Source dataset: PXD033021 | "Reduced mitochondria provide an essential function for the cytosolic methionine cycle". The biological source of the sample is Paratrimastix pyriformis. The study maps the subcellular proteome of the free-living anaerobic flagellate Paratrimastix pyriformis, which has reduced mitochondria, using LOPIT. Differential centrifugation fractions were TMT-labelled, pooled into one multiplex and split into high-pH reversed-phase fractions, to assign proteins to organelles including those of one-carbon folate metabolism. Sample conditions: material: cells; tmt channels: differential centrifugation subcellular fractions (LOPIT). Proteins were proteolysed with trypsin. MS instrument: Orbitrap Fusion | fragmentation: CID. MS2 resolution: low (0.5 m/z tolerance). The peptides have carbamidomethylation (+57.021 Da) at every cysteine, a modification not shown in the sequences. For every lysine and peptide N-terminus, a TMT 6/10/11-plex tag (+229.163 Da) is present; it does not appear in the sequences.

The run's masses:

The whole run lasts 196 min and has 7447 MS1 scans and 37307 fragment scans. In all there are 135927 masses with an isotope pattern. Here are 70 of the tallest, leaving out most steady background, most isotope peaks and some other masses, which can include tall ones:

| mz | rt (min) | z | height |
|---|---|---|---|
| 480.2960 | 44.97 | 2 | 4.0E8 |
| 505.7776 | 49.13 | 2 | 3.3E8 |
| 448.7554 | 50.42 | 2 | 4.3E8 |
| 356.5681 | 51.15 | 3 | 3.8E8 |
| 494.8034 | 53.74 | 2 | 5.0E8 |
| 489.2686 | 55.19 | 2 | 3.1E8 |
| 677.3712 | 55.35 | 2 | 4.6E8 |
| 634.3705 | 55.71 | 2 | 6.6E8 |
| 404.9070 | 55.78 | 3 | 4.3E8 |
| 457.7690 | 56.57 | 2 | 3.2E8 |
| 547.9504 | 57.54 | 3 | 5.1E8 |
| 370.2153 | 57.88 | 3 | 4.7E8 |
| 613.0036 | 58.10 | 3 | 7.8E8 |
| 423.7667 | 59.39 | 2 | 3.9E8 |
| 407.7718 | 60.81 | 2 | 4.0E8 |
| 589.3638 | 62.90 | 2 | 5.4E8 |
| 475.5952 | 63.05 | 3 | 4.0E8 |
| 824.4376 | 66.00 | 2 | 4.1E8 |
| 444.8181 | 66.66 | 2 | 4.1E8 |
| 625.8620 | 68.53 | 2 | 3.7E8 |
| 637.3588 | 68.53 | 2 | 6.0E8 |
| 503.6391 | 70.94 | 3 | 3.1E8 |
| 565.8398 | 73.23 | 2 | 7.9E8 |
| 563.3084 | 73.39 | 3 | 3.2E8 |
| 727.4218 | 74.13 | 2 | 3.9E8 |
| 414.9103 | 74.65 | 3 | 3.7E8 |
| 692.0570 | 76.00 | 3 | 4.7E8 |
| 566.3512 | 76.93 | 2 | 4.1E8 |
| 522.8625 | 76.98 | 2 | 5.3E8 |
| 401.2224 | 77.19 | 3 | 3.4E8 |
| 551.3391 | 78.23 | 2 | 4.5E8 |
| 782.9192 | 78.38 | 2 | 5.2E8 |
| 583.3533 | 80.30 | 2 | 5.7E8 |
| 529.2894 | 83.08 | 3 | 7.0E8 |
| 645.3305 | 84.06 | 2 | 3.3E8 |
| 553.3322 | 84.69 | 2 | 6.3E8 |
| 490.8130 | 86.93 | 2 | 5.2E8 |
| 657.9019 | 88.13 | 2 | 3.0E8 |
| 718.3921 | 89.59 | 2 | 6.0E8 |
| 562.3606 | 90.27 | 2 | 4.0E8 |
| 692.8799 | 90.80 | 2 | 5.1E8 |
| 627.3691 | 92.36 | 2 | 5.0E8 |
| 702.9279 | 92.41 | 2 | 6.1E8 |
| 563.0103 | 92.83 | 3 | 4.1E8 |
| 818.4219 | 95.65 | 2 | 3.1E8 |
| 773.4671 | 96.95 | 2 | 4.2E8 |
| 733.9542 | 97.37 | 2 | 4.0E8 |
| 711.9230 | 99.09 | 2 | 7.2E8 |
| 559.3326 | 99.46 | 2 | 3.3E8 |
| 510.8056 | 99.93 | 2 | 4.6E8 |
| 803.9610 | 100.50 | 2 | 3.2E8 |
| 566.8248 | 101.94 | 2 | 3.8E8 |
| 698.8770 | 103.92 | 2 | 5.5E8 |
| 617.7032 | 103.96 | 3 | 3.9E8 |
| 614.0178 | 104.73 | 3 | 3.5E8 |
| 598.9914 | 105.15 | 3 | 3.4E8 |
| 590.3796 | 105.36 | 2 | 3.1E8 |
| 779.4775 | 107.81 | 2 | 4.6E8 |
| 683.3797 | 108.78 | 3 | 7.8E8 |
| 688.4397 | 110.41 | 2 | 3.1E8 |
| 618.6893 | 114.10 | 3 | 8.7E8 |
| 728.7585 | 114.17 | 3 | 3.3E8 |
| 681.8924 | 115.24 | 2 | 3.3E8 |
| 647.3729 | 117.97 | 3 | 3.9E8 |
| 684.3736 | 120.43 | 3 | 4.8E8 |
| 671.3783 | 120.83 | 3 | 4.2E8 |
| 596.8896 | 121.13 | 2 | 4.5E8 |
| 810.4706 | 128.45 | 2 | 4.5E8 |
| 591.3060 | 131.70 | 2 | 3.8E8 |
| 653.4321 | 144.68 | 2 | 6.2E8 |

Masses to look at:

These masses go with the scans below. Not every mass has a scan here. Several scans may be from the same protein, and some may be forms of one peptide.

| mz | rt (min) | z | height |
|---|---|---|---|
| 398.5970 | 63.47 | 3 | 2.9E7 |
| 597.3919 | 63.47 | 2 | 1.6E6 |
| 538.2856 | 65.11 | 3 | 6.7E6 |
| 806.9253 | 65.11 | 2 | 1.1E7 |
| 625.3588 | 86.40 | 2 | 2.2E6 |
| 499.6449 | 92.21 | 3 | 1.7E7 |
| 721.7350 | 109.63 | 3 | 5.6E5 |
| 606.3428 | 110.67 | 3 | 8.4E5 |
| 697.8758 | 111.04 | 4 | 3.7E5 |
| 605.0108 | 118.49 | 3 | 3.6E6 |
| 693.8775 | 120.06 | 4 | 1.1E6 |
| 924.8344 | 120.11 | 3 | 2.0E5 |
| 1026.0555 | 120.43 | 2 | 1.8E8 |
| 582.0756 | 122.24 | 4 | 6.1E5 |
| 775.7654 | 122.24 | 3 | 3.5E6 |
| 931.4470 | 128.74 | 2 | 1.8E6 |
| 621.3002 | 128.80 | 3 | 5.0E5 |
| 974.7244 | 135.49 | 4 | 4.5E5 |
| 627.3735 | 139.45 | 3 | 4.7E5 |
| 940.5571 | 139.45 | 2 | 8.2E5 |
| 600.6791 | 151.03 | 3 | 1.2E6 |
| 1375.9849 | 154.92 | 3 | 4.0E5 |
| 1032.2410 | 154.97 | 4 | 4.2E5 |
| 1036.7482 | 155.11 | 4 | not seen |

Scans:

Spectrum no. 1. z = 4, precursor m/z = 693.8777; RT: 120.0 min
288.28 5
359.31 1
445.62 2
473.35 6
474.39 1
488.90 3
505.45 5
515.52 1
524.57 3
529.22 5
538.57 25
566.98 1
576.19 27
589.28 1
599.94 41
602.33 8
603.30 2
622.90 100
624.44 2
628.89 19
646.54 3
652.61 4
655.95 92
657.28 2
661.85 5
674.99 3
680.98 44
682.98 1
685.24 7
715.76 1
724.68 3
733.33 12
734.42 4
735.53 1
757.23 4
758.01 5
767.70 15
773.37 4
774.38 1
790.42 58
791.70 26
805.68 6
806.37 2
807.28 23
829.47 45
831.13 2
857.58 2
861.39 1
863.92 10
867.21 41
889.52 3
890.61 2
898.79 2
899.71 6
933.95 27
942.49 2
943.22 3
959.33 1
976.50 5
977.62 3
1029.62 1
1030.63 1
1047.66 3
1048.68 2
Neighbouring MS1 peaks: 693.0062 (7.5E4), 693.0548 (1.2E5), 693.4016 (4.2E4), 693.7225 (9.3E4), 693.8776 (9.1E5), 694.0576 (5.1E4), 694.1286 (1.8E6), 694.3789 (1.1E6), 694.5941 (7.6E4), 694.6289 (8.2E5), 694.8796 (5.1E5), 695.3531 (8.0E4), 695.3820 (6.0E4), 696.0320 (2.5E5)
Marked peaks:
- y(2)+, 288.28
- y(4)+, 473.35
- y(5)+, 602.33
- y(6)+, 733.33
- y(7)+, 790.42
- y(8)+, 889.52
- y(9)+, 976.50
- y(9)++, 488.90
- b(13)++, 807.28
- b(13)+++, 538.57
- b(14)+++, 576.19
- b(15)+++, 599.94
- b(16)++, 942.49
- b(16)+++, 628.89
- b(18)+++, 680.98
- b(20)+++, 767.70
- b(22)+++, 829.47
- b(23)+++, 867.21
- y(7)-NH3+, 773.37
- y(17)++ or b(14)++, 863.92
- b(16)-H2O++ or b(16)-NH3++, 933.95
- y(4)+ isotope, 474.39
- y(5)+ isotope, 603.30
- y(6)+ isotope, 734.42
- y(7)-NH3+ isotope, 774.38
- y(8)+ isotope, 890.61
- y(9)+ isotope, 977.62
Match: VMELHAHPLAANVLASVGMENAIR 99%
Source protein: Coronin (PAPYR_8225, A0ABQ8UB24)

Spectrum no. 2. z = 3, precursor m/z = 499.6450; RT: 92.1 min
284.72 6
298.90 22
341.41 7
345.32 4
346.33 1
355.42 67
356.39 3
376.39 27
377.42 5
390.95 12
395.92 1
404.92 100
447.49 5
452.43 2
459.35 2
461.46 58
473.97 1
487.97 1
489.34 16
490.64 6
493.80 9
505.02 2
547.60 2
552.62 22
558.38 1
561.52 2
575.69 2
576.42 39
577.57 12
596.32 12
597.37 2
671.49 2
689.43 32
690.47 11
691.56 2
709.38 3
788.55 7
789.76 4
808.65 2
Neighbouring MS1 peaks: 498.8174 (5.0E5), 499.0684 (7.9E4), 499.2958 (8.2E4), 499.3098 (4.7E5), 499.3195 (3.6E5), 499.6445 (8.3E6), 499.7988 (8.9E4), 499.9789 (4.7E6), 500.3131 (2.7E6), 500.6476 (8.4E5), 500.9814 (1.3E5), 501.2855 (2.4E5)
Marked peaks:
- y(1)+, 376.39
- y(2)+, 489.34
- y(3)+, 576.42
- y(4)+, 689.43
- y(5)+, 788.55
- b(3)+, 459.35
- b(4)+, 596.32
- b(4)++, 298.90
- b(5)+, 709.38
- b(5)++, 355.42
- b(6)++, 404.92
- b(7)++, 461.46
- b(9)++, 561.52
- b(7)-H2O++, 452.43
- b(9)-H2O++, 552.62
- parent-H2O+++, 493.80
- y(1)+ isotope, 377.42
- y(3)+ isotope, 577.57
- b(4)+ isotope, 597.37
- y(4)+ isotope, 690.47
Match: N[Deamidated]GGHLVLSIK 75%
Source protein: rRNA 2'-O-methyltransferase fibrillarin (PAPYR_3237, A0ABQ8UQ75), if the peptide is right

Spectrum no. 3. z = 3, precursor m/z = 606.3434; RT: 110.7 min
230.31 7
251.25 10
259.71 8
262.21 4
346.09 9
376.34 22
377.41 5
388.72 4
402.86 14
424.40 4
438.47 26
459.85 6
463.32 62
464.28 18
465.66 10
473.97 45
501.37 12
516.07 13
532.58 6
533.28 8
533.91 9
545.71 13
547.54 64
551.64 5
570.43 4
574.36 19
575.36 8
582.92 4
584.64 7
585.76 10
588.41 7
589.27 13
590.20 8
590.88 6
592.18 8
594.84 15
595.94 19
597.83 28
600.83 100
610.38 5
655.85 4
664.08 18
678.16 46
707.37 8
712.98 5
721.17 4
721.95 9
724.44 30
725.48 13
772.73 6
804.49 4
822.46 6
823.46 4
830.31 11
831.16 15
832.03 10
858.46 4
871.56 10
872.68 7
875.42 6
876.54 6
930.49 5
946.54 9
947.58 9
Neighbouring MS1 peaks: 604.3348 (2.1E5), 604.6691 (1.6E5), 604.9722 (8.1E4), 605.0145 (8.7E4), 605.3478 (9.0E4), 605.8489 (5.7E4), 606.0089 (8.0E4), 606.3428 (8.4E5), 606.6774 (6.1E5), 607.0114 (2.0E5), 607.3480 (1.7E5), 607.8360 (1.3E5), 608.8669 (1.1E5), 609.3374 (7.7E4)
Marked peaks:
- y(1)+, 376.34
- y(2)+, 463.32
- y(3)+, 610.38
- y(4)+, 724.44
- y(5)+, 871.56
- b(2)+, 501.37
- b(2)++, 251.25
- b(4)+, 804.49
- b(4)++, 402.86
- b(5)+, 875.42
- b(5)++, 438.47
- b(6)+, 946.54
- b(6)++, 473.97
- b(7)++, 547.54
- b(9)++, 678.16
- y(1)+ isotope, 377.41
- y(2)+ isotope, 464.28
- y(4)+ isotope, 725.48
- y(5)+ isotope, 872.68
Match: RDW[Trp->Kynurenin]IAAFNFSK 90%
Source protein: Coronin (PAPYR_8225, A0ABQ8UB24)

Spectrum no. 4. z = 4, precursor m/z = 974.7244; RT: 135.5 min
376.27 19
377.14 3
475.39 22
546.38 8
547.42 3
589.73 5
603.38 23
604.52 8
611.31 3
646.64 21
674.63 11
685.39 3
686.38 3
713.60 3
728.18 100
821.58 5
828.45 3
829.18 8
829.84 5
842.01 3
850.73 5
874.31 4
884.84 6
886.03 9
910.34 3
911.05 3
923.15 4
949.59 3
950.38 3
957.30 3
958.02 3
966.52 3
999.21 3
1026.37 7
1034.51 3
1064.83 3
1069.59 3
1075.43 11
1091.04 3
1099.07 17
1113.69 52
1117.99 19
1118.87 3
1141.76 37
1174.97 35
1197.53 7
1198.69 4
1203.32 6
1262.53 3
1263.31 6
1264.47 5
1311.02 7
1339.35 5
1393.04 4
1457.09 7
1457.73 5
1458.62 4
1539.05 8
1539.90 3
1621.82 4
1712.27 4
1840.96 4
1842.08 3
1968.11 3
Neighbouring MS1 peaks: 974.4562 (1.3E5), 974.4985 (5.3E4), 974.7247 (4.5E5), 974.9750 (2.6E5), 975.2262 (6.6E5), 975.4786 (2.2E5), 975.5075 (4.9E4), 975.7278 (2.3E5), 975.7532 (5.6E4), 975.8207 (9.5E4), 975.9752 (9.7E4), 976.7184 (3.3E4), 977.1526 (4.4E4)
Marked peaks:
- y(1)+, 376.27
- y(2)+, 475.39
- y(3)+, 546.38
- y(4)+, 603.38
- y(5)+, 674.63
- y(6)+, 821.58
- y(8)+, 1113.69
- y(15)++, 886.03
- b(8)++, 589.73
- b(9)++, 646.64
- b(10)++, 728.18
- b(20)++, 1262.53
- y(7)-H2O+, 966.52
- y(1)+ isotope, 377.14
- y(3)+ isotope, 547.42
- y(4)+ isotope, 604.52
Match: RADSFQEDLYPETNDDVPAMTSAEYFAGAVK 90%
Source protein: Coronin (PAPYR_8225, A0ABQ8UB24)

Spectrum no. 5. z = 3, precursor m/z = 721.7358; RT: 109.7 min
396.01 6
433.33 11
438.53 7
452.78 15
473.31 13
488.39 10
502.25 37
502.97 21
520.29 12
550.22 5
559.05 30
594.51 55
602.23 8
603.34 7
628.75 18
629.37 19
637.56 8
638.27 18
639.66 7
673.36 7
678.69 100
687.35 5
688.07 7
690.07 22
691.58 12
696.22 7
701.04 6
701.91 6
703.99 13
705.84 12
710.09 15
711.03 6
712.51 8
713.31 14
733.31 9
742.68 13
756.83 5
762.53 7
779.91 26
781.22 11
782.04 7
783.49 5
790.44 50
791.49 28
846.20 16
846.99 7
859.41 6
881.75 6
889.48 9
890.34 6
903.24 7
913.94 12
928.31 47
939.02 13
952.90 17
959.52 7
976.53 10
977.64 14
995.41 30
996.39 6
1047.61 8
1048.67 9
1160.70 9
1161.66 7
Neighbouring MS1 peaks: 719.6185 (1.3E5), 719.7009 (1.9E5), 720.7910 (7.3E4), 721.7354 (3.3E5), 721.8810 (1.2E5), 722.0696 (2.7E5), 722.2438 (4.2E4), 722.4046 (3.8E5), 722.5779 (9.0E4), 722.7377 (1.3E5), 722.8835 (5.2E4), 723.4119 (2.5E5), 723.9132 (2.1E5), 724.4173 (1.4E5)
Compared with scan 1, this peptide measures about 609.30 Da lighter. The peaks in common include scan 1's y(4)+, y(5)+, y(6)+, y(7)+, y(8)+ and y(9)+. Shifted by that mass, divided by the ion's charge: scan 1's b(13)++ to 502.25 (b(8)++ here), b(16)++ to 638.27 (b(11)++ here).
Marked peaks:
- y(4)+, 473.31
- y(5)+, 602.23
- y(6)+, 733.31
- y(7)+, 790.44
- y(8)+, 889.48
- y(9)+, 976.53
- y(10)+, 1047.61
- y(11)+, 1160.70
- b(7)++, 452.78
- b(8)++, 502.25
- b(9)++, 559.05
- b(10)++, 594.51
- b(11)++, 638.27
- b(15)++, 846.20
- b(16)++, 903.24
- b(18)++, 995.41
- y(9)-NH3+, 959.52
- a(6)+, 762.53
- b(12)-H2O++ or y(13)-H2O++, 678.69
- y(7)+ isotope, 791.49
- y(8)+ isotope, 890.34
- y(11)+ isotope, 1161.66
Match: AHPLAANVLASVGMENAIR 99%
Source protein: Coronin (PAPYR_8225, A0ABQ8UB24)

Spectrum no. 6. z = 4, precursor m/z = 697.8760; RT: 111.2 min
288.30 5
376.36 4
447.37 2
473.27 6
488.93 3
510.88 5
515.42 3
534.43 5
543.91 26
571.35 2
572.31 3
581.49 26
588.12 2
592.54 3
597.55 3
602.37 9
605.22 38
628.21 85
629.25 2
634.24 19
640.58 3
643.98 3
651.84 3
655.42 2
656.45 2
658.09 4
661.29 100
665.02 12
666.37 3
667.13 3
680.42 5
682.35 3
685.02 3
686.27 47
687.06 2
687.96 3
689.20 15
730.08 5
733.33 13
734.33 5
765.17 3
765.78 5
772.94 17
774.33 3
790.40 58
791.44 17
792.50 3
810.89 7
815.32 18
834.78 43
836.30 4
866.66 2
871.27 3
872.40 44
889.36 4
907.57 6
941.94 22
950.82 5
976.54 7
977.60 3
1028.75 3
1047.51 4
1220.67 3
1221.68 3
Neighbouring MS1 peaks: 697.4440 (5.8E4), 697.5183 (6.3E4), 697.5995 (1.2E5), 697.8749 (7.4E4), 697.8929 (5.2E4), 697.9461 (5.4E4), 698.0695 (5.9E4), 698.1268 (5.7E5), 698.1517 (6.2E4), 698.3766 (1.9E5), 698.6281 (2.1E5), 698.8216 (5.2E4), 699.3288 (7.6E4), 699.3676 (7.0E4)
Relative to scan 1, the neutral mass is about 15.99 Da heavier. The peaks in common include scan 1's y(2)+, y(4)+, y(5)+, y(6)+, y(7)+ and y(9)+. Moved by the same mass, divided by the ion's charge: that scan's b(13)+++ to 543.91, b(16)+++ to 634.24, b(18)+++ to 686.27, b(20)+++ to 772.94, b(22)+++ to 834.78.
Marked peaks:
- y(2)+, 288.30
- y(4)+, 473.27
- y(5)+, 602.37
- y(6)+, 733.33
- y(7)+, 790.40
- y(9)+, 976.54
- y(10)+, 1047.51
- b(13)+++, 543.91
- b(16)+++, 634.24
- b(18)++, 1028.75
- b(18)+++, 686.27
- b(20)+++, 772.94
- b(22)+++, 834.78
- b(3)+ or b(15)+++, 605.22
- y(16)++ or b(13)++, 815.32
- b(23)+++ or y(8)-NH3+, 872.40
- b(16)-H2O++ or b(16)-NH3++, 941.94
- y(6)+ isotope, 734.33
- y(7)+ isotope, 791.44
- y(9)+ isotope, 977.60
Match: VM[Oxidation]ELHAHPLAANVLASVGMENAIR 99%
Source protein: Coronin (PAPYR_8225, A0ABQ8UB24)

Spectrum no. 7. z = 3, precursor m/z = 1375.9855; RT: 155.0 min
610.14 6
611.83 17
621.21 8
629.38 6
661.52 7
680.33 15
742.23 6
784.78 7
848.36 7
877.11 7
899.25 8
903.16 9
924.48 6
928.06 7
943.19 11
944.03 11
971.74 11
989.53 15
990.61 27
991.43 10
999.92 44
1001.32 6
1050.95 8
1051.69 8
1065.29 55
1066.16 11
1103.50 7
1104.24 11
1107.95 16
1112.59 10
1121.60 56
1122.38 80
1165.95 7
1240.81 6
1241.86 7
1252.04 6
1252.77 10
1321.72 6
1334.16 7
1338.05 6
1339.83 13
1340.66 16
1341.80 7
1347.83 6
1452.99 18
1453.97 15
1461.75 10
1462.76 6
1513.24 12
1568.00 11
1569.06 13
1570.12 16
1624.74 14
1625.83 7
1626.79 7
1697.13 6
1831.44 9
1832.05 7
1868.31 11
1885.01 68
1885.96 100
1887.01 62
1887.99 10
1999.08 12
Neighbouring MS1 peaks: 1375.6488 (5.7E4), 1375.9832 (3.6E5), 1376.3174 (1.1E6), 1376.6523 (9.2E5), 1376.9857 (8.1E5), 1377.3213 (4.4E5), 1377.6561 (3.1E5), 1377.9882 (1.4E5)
Marked peaks:
- y(5)+, 629.38
- y(8)+, 989.53
- y(12)+, 1461.75
- y(13)+, 1624.74
- y(15)+, 1885.01
- y(15)++, 943.19
- y(20)++, 1165.95
- y(23)++, 1338.05
- b(4)+, 680.33
- b(6)+, 924.48
- b(9)+, 1240.81
- b(9)++, 621.21
- b(10)+, 1339.83
- b(11)+, 1452.99
- b(12)+, 1568.00
- b(12)++, 784.78
- b(14)++, 899.25
- b(17)++, 999.92
- b(19)++, 1121.60
- b(21)++, 1252.04
- b(10)-H2O+, 1321.72
- b(19)-H2O++, 1112.59
- y(17)++ or b(18)++, 1065.29
- b(11)+ isotope, 1453.97
- y(12)+ isotope, 1462.76
- y(13)+ isotope, 1625.83
Match: HLEAPFSQTVIDQTGSGMIPYYDEDLSCLYFGSR 90%
Source protein: Coronin (PAPYR_8225, A0ABQ8UB24)

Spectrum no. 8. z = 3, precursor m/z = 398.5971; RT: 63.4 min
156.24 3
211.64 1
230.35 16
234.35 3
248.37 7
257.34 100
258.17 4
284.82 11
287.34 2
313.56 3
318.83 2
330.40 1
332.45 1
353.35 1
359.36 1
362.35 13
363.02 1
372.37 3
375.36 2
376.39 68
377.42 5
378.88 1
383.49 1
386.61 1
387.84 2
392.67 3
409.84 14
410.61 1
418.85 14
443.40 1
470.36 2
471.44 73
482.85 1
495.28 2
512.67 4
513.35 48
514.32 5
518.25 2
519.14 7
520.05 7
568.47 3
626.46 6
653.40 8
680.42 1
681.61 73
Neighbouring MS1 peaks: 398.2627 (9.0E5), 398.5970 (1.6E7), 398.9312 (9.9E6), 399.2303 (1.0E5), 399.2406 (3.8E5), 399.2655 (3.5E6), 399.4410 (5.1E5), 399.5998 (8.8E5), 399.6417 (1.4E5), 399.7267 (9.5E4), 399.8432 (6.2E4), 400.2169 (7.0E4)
Marked peaks:
- y(1)+, 376.39
- y(2)+, 513.35
- y(2)++, 257.34
- y(3)+, 626.46
- y(4)++, 362.35
- b(1)+, 287.34
- b(3)+, 471.44
- b(4)+, 568.47
- b(4)++, 284.82
- b(5)+, 681.61
- b(6)++, 409.84
- a(2)+, 372.37
- y(1)+ isotope, 377.42
- y(2)+ isotope, 514.32
Match: GLAPLHK 99%
Source protein: Coronin (PAPYR_8225, A0ABQ8UB24)

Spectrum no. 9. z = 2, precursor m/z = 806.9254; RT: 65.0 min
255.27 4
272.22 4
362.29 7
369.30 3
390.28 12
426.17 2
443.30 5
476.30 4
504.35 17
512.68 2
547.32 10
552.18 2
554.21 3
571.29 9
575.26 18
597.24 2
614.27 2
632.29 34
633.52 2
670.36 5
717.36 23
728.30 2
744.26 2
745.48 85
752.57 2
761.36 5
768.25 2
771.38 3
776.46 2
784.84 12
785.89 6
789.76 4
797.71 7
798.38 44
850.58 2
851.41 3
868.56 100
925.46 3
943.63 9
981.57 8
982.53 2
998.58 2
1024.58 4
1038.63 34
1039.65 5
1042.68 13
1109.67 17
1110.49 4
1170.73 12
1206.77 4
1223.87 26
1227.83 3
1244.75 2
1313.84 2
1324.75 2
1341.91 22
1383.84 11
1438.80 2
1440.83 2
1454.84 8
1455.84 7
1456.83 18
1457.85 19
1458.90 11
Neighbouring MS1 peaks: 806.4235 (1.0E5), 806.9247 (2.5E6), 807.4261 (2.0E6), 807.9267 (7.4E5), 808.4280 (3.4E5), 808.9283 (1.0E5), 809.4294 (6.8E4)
Marked peaks:
- y(2)+, 272.22
- y(4)+, 443.30
- y(5)+, 571.29
- y(6)+, 670.36
- y(7)+, 771.38
- y(8)+, 868.56
- y(9)+, 981.57
- y(10)+, 1038.63
- y(11)+, 1109.67
- y(12)+, 1223.87
- b(1)+, 390.28
- b(2)+, 504.35
- b(3)+, 575.26
- b(4)+, 632.29
- b(5)+, 745.48
- b(7)+, 943.63
- b(8)+, 1042.68
- b(9)+, 1170.73
- b(10)+, 1227.83
- b(11)+, 1341.91
- b(12)+, 1438.80
- y(2)-NH3+, 255.27
- y(3)-NH3+, 369.30
- y(8)-H2O+, 850.58
- y(12)-NH3+, 1206.77
- b(4)-H2O+, 614.27
- b(7)-H2O+, 925.46
- b(8)-H2O+, 1024.58
- b(11)-NH3+, 1324.75
- a(1)+, 362.29
- a(2)+, 476.30
- a(3)+, 547.32
- a(5)+, 717.36
- parent-H2O++, 798.38
- y(9)+ isotope, 982.53
- y(10)+ isotope, 1039.65
- y(11)+ isotope, 1110.49
Match: CNAGLPTVQGNPR 99%
Source protein: Coronin (PAPYR_8225, A0ABQ8UB24)

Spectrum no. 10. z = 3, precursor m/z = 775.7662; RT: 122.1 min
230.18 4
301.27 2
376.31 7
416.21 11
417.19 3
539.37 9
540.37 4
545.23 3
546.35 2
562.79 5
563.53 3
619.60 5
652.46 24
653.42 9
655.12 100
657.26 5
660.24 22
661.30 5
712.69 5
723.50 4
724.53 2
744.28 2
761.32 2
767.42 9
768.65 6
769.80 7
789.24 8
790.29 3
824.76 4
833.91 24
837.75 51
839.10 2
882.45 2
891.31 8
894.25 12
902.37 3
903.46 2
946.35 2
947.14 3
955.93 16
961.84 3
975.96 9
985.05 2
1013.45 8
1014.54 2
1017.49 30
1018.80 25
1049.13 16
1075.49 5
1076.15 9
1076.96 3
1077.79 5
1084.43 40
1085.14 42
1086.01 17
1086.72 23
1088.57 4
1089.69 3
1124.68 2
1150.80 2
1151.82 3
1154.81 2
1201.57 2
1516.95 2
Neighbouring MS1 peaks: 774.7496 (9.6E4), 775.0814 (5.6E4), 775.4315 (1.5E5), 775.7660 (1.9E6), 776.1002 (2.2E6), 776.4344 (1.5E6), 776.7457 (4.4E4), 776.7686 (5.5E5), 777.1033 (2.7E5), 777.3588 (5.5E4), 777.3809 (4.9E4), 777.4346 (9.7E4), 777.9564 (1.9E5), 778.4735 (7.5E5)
Marked peaks:
- y(1)+, 376.31
- y(2)+, 539.37
- y(3)+, 652.46
- y(4)+, 767.42
- y(5)+, 1124.68
- y(5)++, 562.79
- y(6)++, 619.60
- y(7)++, 655.12
- y(8)++, 712.69
- y(10)++, 833.91
- y(11)++, 891.31
- y(12)++, 955.93
- b(1)+, 301.27
- b(2)+, 416.21
- b(3)+, 545.23
- b(4)+, 660.24
- b(5)+, 789.24
- b(6)+, 902.37
- b(7)+, 1017.49
- b(8)+, 1088.57
- b(9)+, 1201.57
- b(11)++, 837.75
- b(12)++, 894.25
- b(13)++, 975.96
- a(5)+, 761.32
- parent-H2O+++, 769.80
- b(2)+ isotope, 417.19
- y(2)+ isotope, 540.37
- y(3)+ isotope, 653.42
- b(4)+ isotope, 661.30
- b(5)+ isotope, 790.29
- b(6)+ isotope, 903.46
- b(8)+ isotope, 1089.69
Match: ADEDEIDALKDLYK 99%
Source protein: Leucine Rich Repeat protein (PAPYR_10877, A0ABQ8U987)

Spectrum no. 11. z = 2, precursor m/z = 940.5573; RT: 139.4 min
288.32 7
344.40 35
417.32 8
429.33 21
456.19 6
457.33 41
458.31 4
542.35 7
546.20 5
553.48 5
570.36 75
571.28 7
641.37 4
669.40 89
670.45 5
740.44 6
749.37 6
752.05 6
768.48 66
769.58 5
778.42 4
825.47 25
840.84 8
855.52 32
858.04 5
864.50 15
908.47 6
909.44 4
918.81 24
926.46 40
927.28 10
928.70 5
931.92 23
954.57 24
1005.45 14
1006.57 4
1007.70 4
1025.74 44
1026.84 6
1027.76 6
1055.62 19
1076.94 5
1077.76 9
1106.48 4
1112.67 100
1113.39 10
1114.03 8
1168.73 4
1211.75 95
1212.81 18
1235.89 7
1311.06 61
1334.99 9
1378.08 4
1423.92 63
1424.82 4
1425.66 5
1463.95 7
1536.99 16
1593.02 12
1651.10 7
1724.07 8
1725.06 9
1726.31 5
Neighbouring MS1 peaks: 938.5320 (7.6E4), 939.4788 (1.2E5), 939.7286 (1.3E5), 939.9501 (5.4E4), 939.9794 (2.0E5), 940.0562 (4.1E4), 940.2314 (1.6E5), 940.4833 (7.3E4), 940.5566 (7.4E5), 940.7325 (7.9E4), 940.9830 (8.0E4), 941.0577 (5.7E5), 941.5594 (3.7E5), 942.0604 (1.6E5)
Marked peaks:
- y(2)+, 288.32
- y(3)+, 417.32
- y(4)+, 546.20
- y(7)+, 855.52
- y(8)+, 926.46
- y(9)+, 1055.62
- y(10)+, 1112.67
- y(11)+, 1211.75
- y(12)+, 1311.06
- y(13)+, 1423.92
- y(14)+, 1536.99
- b(1)+, 344.40
- b(2)+, 457.33
- b(3)+, 570.36
- b(4)+, 669.40
- b(5)+, 768.48
- b(6)+, 825.47
- b(7)+, 954.57
- b(8)+, 1025.74
- b(10)+, 1235.89
- b(11)+, 1334.99
- b(12)+, 1463.95
- b(13)+, 1593.02
- y(8)-H2O+, 908.47
- b(3)-NH3+, 553.48
- a(2)+, 429.33
- a(3)+, 542.35
- a(4)+, 641.37
- parent-H2O++, 931.92
- b(2)+ isotope, 458.31
- b(3)+ isotope, 571.28
- b(4)+ isotope, 670.45
- b(5)+ isotope, 769.58
- y(8)-H2O+ isotope, 909.44
- y(8)+ isotope, 927.28
- b(8)+ isotope, 1026.84
- y(11)+ isotope, 1212.81
- y(13)+ isotope, 1424.82
Match: NILVVGEAPLVEELR 99%
Source protein: 2-phosphoglycolate phosphatase (PAPYR_10163, A0ABQ8U981)

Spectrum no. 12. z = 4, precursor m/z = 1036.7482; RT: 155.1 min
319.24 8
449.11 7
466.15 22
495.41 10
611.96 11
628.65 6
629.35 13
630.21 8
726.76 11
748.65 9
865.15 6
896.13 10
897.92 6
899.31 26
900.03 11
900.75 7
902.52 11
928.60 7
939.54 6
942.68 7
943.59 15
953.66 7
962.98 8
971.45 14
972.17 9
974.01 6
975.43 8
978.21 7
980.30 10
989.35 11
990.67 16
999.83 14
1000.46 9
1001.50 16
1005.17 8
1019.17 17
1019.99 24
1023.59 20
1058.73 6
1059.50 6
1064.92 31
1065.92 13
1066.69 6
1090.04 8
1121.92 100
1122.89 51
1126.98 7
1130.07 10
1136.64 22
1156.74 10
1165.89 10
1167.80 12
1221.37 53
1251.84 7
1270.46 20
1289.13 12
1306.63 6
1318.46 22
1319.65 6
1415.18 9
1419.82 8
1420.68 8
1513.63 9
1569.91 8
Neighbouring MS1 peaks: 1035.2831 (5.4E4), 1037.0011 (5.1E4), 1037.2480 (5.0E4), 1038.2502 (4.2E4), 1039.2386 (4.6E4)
Marked peaks:
- y(3)+, 319.24
- y(4)+, 466.15
- y(5)+, 629.35
- y(7)+, 902.52
- y(8)+, 989.35
- y(8)++, 495.41
- b(11)++, 726.76
- b(14)++, 899.31
- b(19)++, 1130.07
- y(4)-NH3+, 449.11
- y(8)-H2O+ or b(16)++, 971.45
- b(17)++ or y(16)++, 999.83
Match: HLEAPFSQTVIDQTGSGM[Oxidation]IPYYDEDLSCLYFGSR picked at isotope +2 55%; alternatively HLEAPFSQTVIDQ[Deamidated]TGSGM[Oxidation]IPYYDEDLSCLYFGSR picked at isotope +1 5%
Source protein: Coronin (PAPYR_8225, A0ABQ8UB24), if the peptide is right

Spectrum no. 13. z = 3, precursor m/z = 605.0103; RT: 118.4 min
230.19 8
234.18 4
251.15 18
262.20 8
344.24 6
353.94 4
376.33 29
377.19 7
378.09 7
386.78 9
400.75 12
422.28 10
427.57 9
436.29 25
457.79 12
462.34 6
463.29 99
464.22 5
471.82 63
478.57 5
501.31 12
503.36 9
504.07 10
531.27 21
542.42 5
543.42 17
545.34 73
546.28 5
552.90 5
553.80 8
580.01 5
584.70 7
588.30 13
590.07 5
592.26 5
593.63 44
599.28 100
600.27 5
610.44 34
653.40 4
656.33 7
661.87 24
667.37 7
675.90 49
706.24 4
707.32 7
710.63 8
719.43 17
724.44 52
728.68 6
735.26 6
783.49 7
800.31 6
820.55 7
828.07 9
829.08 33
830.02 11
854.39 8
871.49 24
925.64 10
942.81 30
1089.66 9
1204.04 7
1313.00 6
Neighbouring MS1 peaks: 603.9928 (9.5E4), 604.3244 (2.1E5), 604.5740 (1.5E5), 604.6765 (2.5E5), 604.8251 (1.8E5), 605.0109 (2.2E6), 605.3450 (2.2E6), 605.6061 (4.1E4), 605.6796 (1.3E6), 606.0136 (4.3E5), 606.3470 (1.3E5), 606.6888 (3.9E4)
Relative to scan 3, this peptide measures about 4.00 Da lighter. The peaks in common include scan 3's b(2)+, b(2)++, y(1)+, y(2)+, y(3)+ and y(4)+. Shifted by that mass, divided by the ion's charge: that scan's b(4)++ to 400.75, b(7)++ to 545.34, b(9)++ to 675.90.
Marked peaks:
- y(1)+, 376.33
- y(2)+, 463.29
- y(3)+, 610.44
- y(4)+, 724.44
- b(2)+, 501.31
- b(2)++, 251.15
- b(3)++, 344.24
- b(4)++, 400.75
- b(7)+, 1089.66
- b(7)++, 545.34
- b(9)++, 675.90
- b(10)++, 719.43
- y(4)-NH3+, 707.32
- b(4)-NH3+, 783.49
- b(8)-H2O++, 593.63
- y(5)++ or b(5)++, 436.29
- y(6)++ or b(6)++, 471.82
- y(5)-NH3+ or b(5)-NH3+, 854.39
- y(5)+ or b(5)+, 871.49
- parent-H2O+++, 599.28
- y(1)+ isotope, 377.19
- y(2)+ isotope, 464.22
Match: RDWIAAFNFSK 99%
Source protein: Coronin (PAPYR_8225, A0ABQ8UB24)

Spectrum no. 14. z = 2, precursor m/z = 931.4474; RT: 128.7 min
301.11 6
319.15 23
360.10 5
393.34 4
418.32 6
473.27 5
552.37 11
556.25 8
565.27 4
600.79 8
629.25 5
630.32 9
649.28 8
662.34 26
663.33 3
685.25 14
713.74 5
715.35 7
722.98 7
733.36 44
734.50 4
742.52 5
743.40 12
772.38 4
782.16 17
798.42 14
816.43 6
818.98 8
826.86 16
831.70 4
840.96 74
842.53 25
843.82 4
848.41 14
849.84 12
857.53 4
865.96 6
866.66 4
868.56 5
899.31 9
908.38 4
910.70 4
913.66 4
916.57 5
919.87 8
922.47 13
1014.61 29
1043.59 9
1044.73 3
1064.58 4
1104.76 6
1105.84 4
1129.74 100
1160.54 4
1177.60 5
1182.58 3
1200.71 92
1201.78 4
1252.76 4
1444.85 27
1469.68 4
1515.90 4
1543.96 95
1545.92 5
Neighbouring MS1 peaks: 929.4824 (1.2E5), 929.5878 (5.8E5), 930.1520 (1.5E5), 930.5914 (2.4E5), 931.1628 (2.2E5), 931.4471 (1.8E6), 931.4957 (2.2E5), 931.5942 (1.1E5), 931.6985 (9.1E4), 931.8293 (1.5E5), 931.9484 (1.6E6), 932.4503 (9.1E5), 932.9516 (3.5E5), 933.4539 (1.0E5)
Marked peaks:
- y(2)+, 319.15
- y(3)+, 418.32
- y(4)+, 565.27
- y(5)+, 662.34
- y(6)+, 733.36
- y(7)+, 848.41
- y(9)+, 1064.58
- y(10)+, 1177.60
- y(12)+, 1469.68
- b(1)+, 393.34
- b(2)+, 556.25
- b(3)+, 685.25
- b(4)+, 798.42
- b(5)+, 899.31
- b(6)+, 1014.61
- b(7)+, 1129.74
- b(8)+, 1200.71
- b(10)+, 1444.85
- b(11)+, 1543.96
- b(12)++, 840.96
- y(2)-H2O+, 301.11
- y(6)-H2O+, 715.35
- b(8)-H2O+, 1182.58
- parent-H2O++, 922.47
- y(5)+ isotope, 663.33
- y(6)+ isotope, 734.50
- b(8)+ isotope, 1201.78
Match: YYELTDDAPFVHY 99%
Source protein: Coronin (PAPYR_8225, A0ABQ8UB24)

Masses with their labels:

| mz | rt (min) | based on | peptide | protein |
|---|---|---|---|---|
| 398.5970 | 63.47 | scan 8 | GLAPLHK | Coronin (A0ABQ8UB24) |
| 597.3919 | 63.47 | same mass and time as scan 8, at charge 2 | GLAPLHK | Coronin (A0ABQ8UB24) |
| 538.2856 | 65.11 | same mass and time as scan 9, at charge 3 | CNAGLPTVQGNPR | Coronin (A0ABQ8UB24) |
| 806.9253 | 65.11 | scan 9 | CNAGLPTVQGNPR | Coronin (A0ABQ8UB24) |
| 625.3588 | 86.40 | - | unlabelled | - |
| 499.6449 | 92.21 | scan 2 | N[Deamidated]GGHLVLSIK (uncertain) | rRNA 2'-O-methyltransferase fibrillarin (A0ABQ8UQ75), if the peptide is right |
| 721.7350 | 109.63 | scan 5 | AHPLAANVLASVGMENAIR | Coronin (A0ABQ8UB24) |
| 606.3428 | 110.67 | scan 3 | RDW[Trp->Kynurenin]IAAFNFSK | Coronin (A0ABQ8UB24) |
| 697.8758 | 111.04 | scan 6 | VM[Oxidation]ELHAHPLAANVLASVGMENAIR | Coronin (A0ABQ8UB24) |
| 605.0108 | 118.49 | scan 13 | RDWIAAFNFSK | Coronin (A0ABQ8UB24) |
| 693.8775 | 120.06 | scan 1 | VMELHAHPLAANVLASVGMENAIR | Coronin (A0ABQ8UB24) |
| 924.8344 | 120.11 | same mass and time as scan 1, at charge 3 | VMELHAHPLAANVLASVGMENAIR | Coronin (A0ABQ8UB24) |
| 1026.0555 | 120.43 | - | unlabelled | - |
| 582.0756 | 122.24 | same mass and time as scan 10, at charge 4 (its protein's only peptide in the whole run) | ADEDEIDALKDLYK | Leucine Rich Repeat protein (A0ABQ8U987) (rests on one peptide) |
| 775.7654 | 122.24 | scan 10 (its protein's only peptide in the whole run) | ADEDEIDALKDLYK | Leucine Rich Repeat protein (A0ABQ8U987) (rests on one peptide) |
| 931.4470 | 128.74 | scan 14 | YYELTDDAPFVHY | Coronin (A0ABQ8UB24) |
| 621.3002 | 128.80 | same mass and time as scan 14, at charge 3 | YYELTDDAPFVHY | Coronin (A0ABQ8UB24) |
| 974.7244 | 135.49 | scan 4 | RADSFQEDLYPETNDDVPAMTSAEYFAGAVK | Coronin (A0ABQ8UB24) |
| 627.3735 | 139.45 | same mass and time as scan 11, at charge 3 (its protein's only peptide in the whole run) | NILVVGEAPLVEELR | 2-phosphoglycolate phosphatase (A0ABQ8U981) (rests on one peptide) |
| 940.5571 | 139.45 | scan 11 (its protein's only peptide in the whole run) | NILVVGEAPLVEELR | 2-phosphoglycolate phosphatase (A0ABQ8U981) (rests on one peptide) |
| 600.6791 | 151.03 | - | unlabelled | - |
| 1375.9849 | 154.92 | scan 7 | HLEAPFSQTVIDQTGSGMIPYYDEDLSCLYFGSR | Coronin (A0ABQ8UB24) |
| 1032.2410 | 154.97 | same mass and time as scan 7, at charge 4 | HLEAPFSQTVIDQTGSGMIPYYDEDLSCLYFGSR | Coronin (A0ABQ8UB24) |
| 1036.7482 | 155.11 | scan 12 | HLEAPFSQTVIDQTGSGM[Oxidation]IPYYDEDLSCLYFGSR picked at isotope +2 (uncertain) | Coronin (A0ABQ8UB24), if the peptide is right |

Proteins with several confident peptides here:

- Scans 1, 3, 4, 5, 6, 7, 8, 9, 13 and 14: 8 peptides of Coronin (PAPYR_8225, A0ABQ8UB24). These scans cover residues 113-125, 177-200, 273-283, 296-329, 336-348, 360-366 and 397-427 of its 513 residues. Scan 12 may belong here too.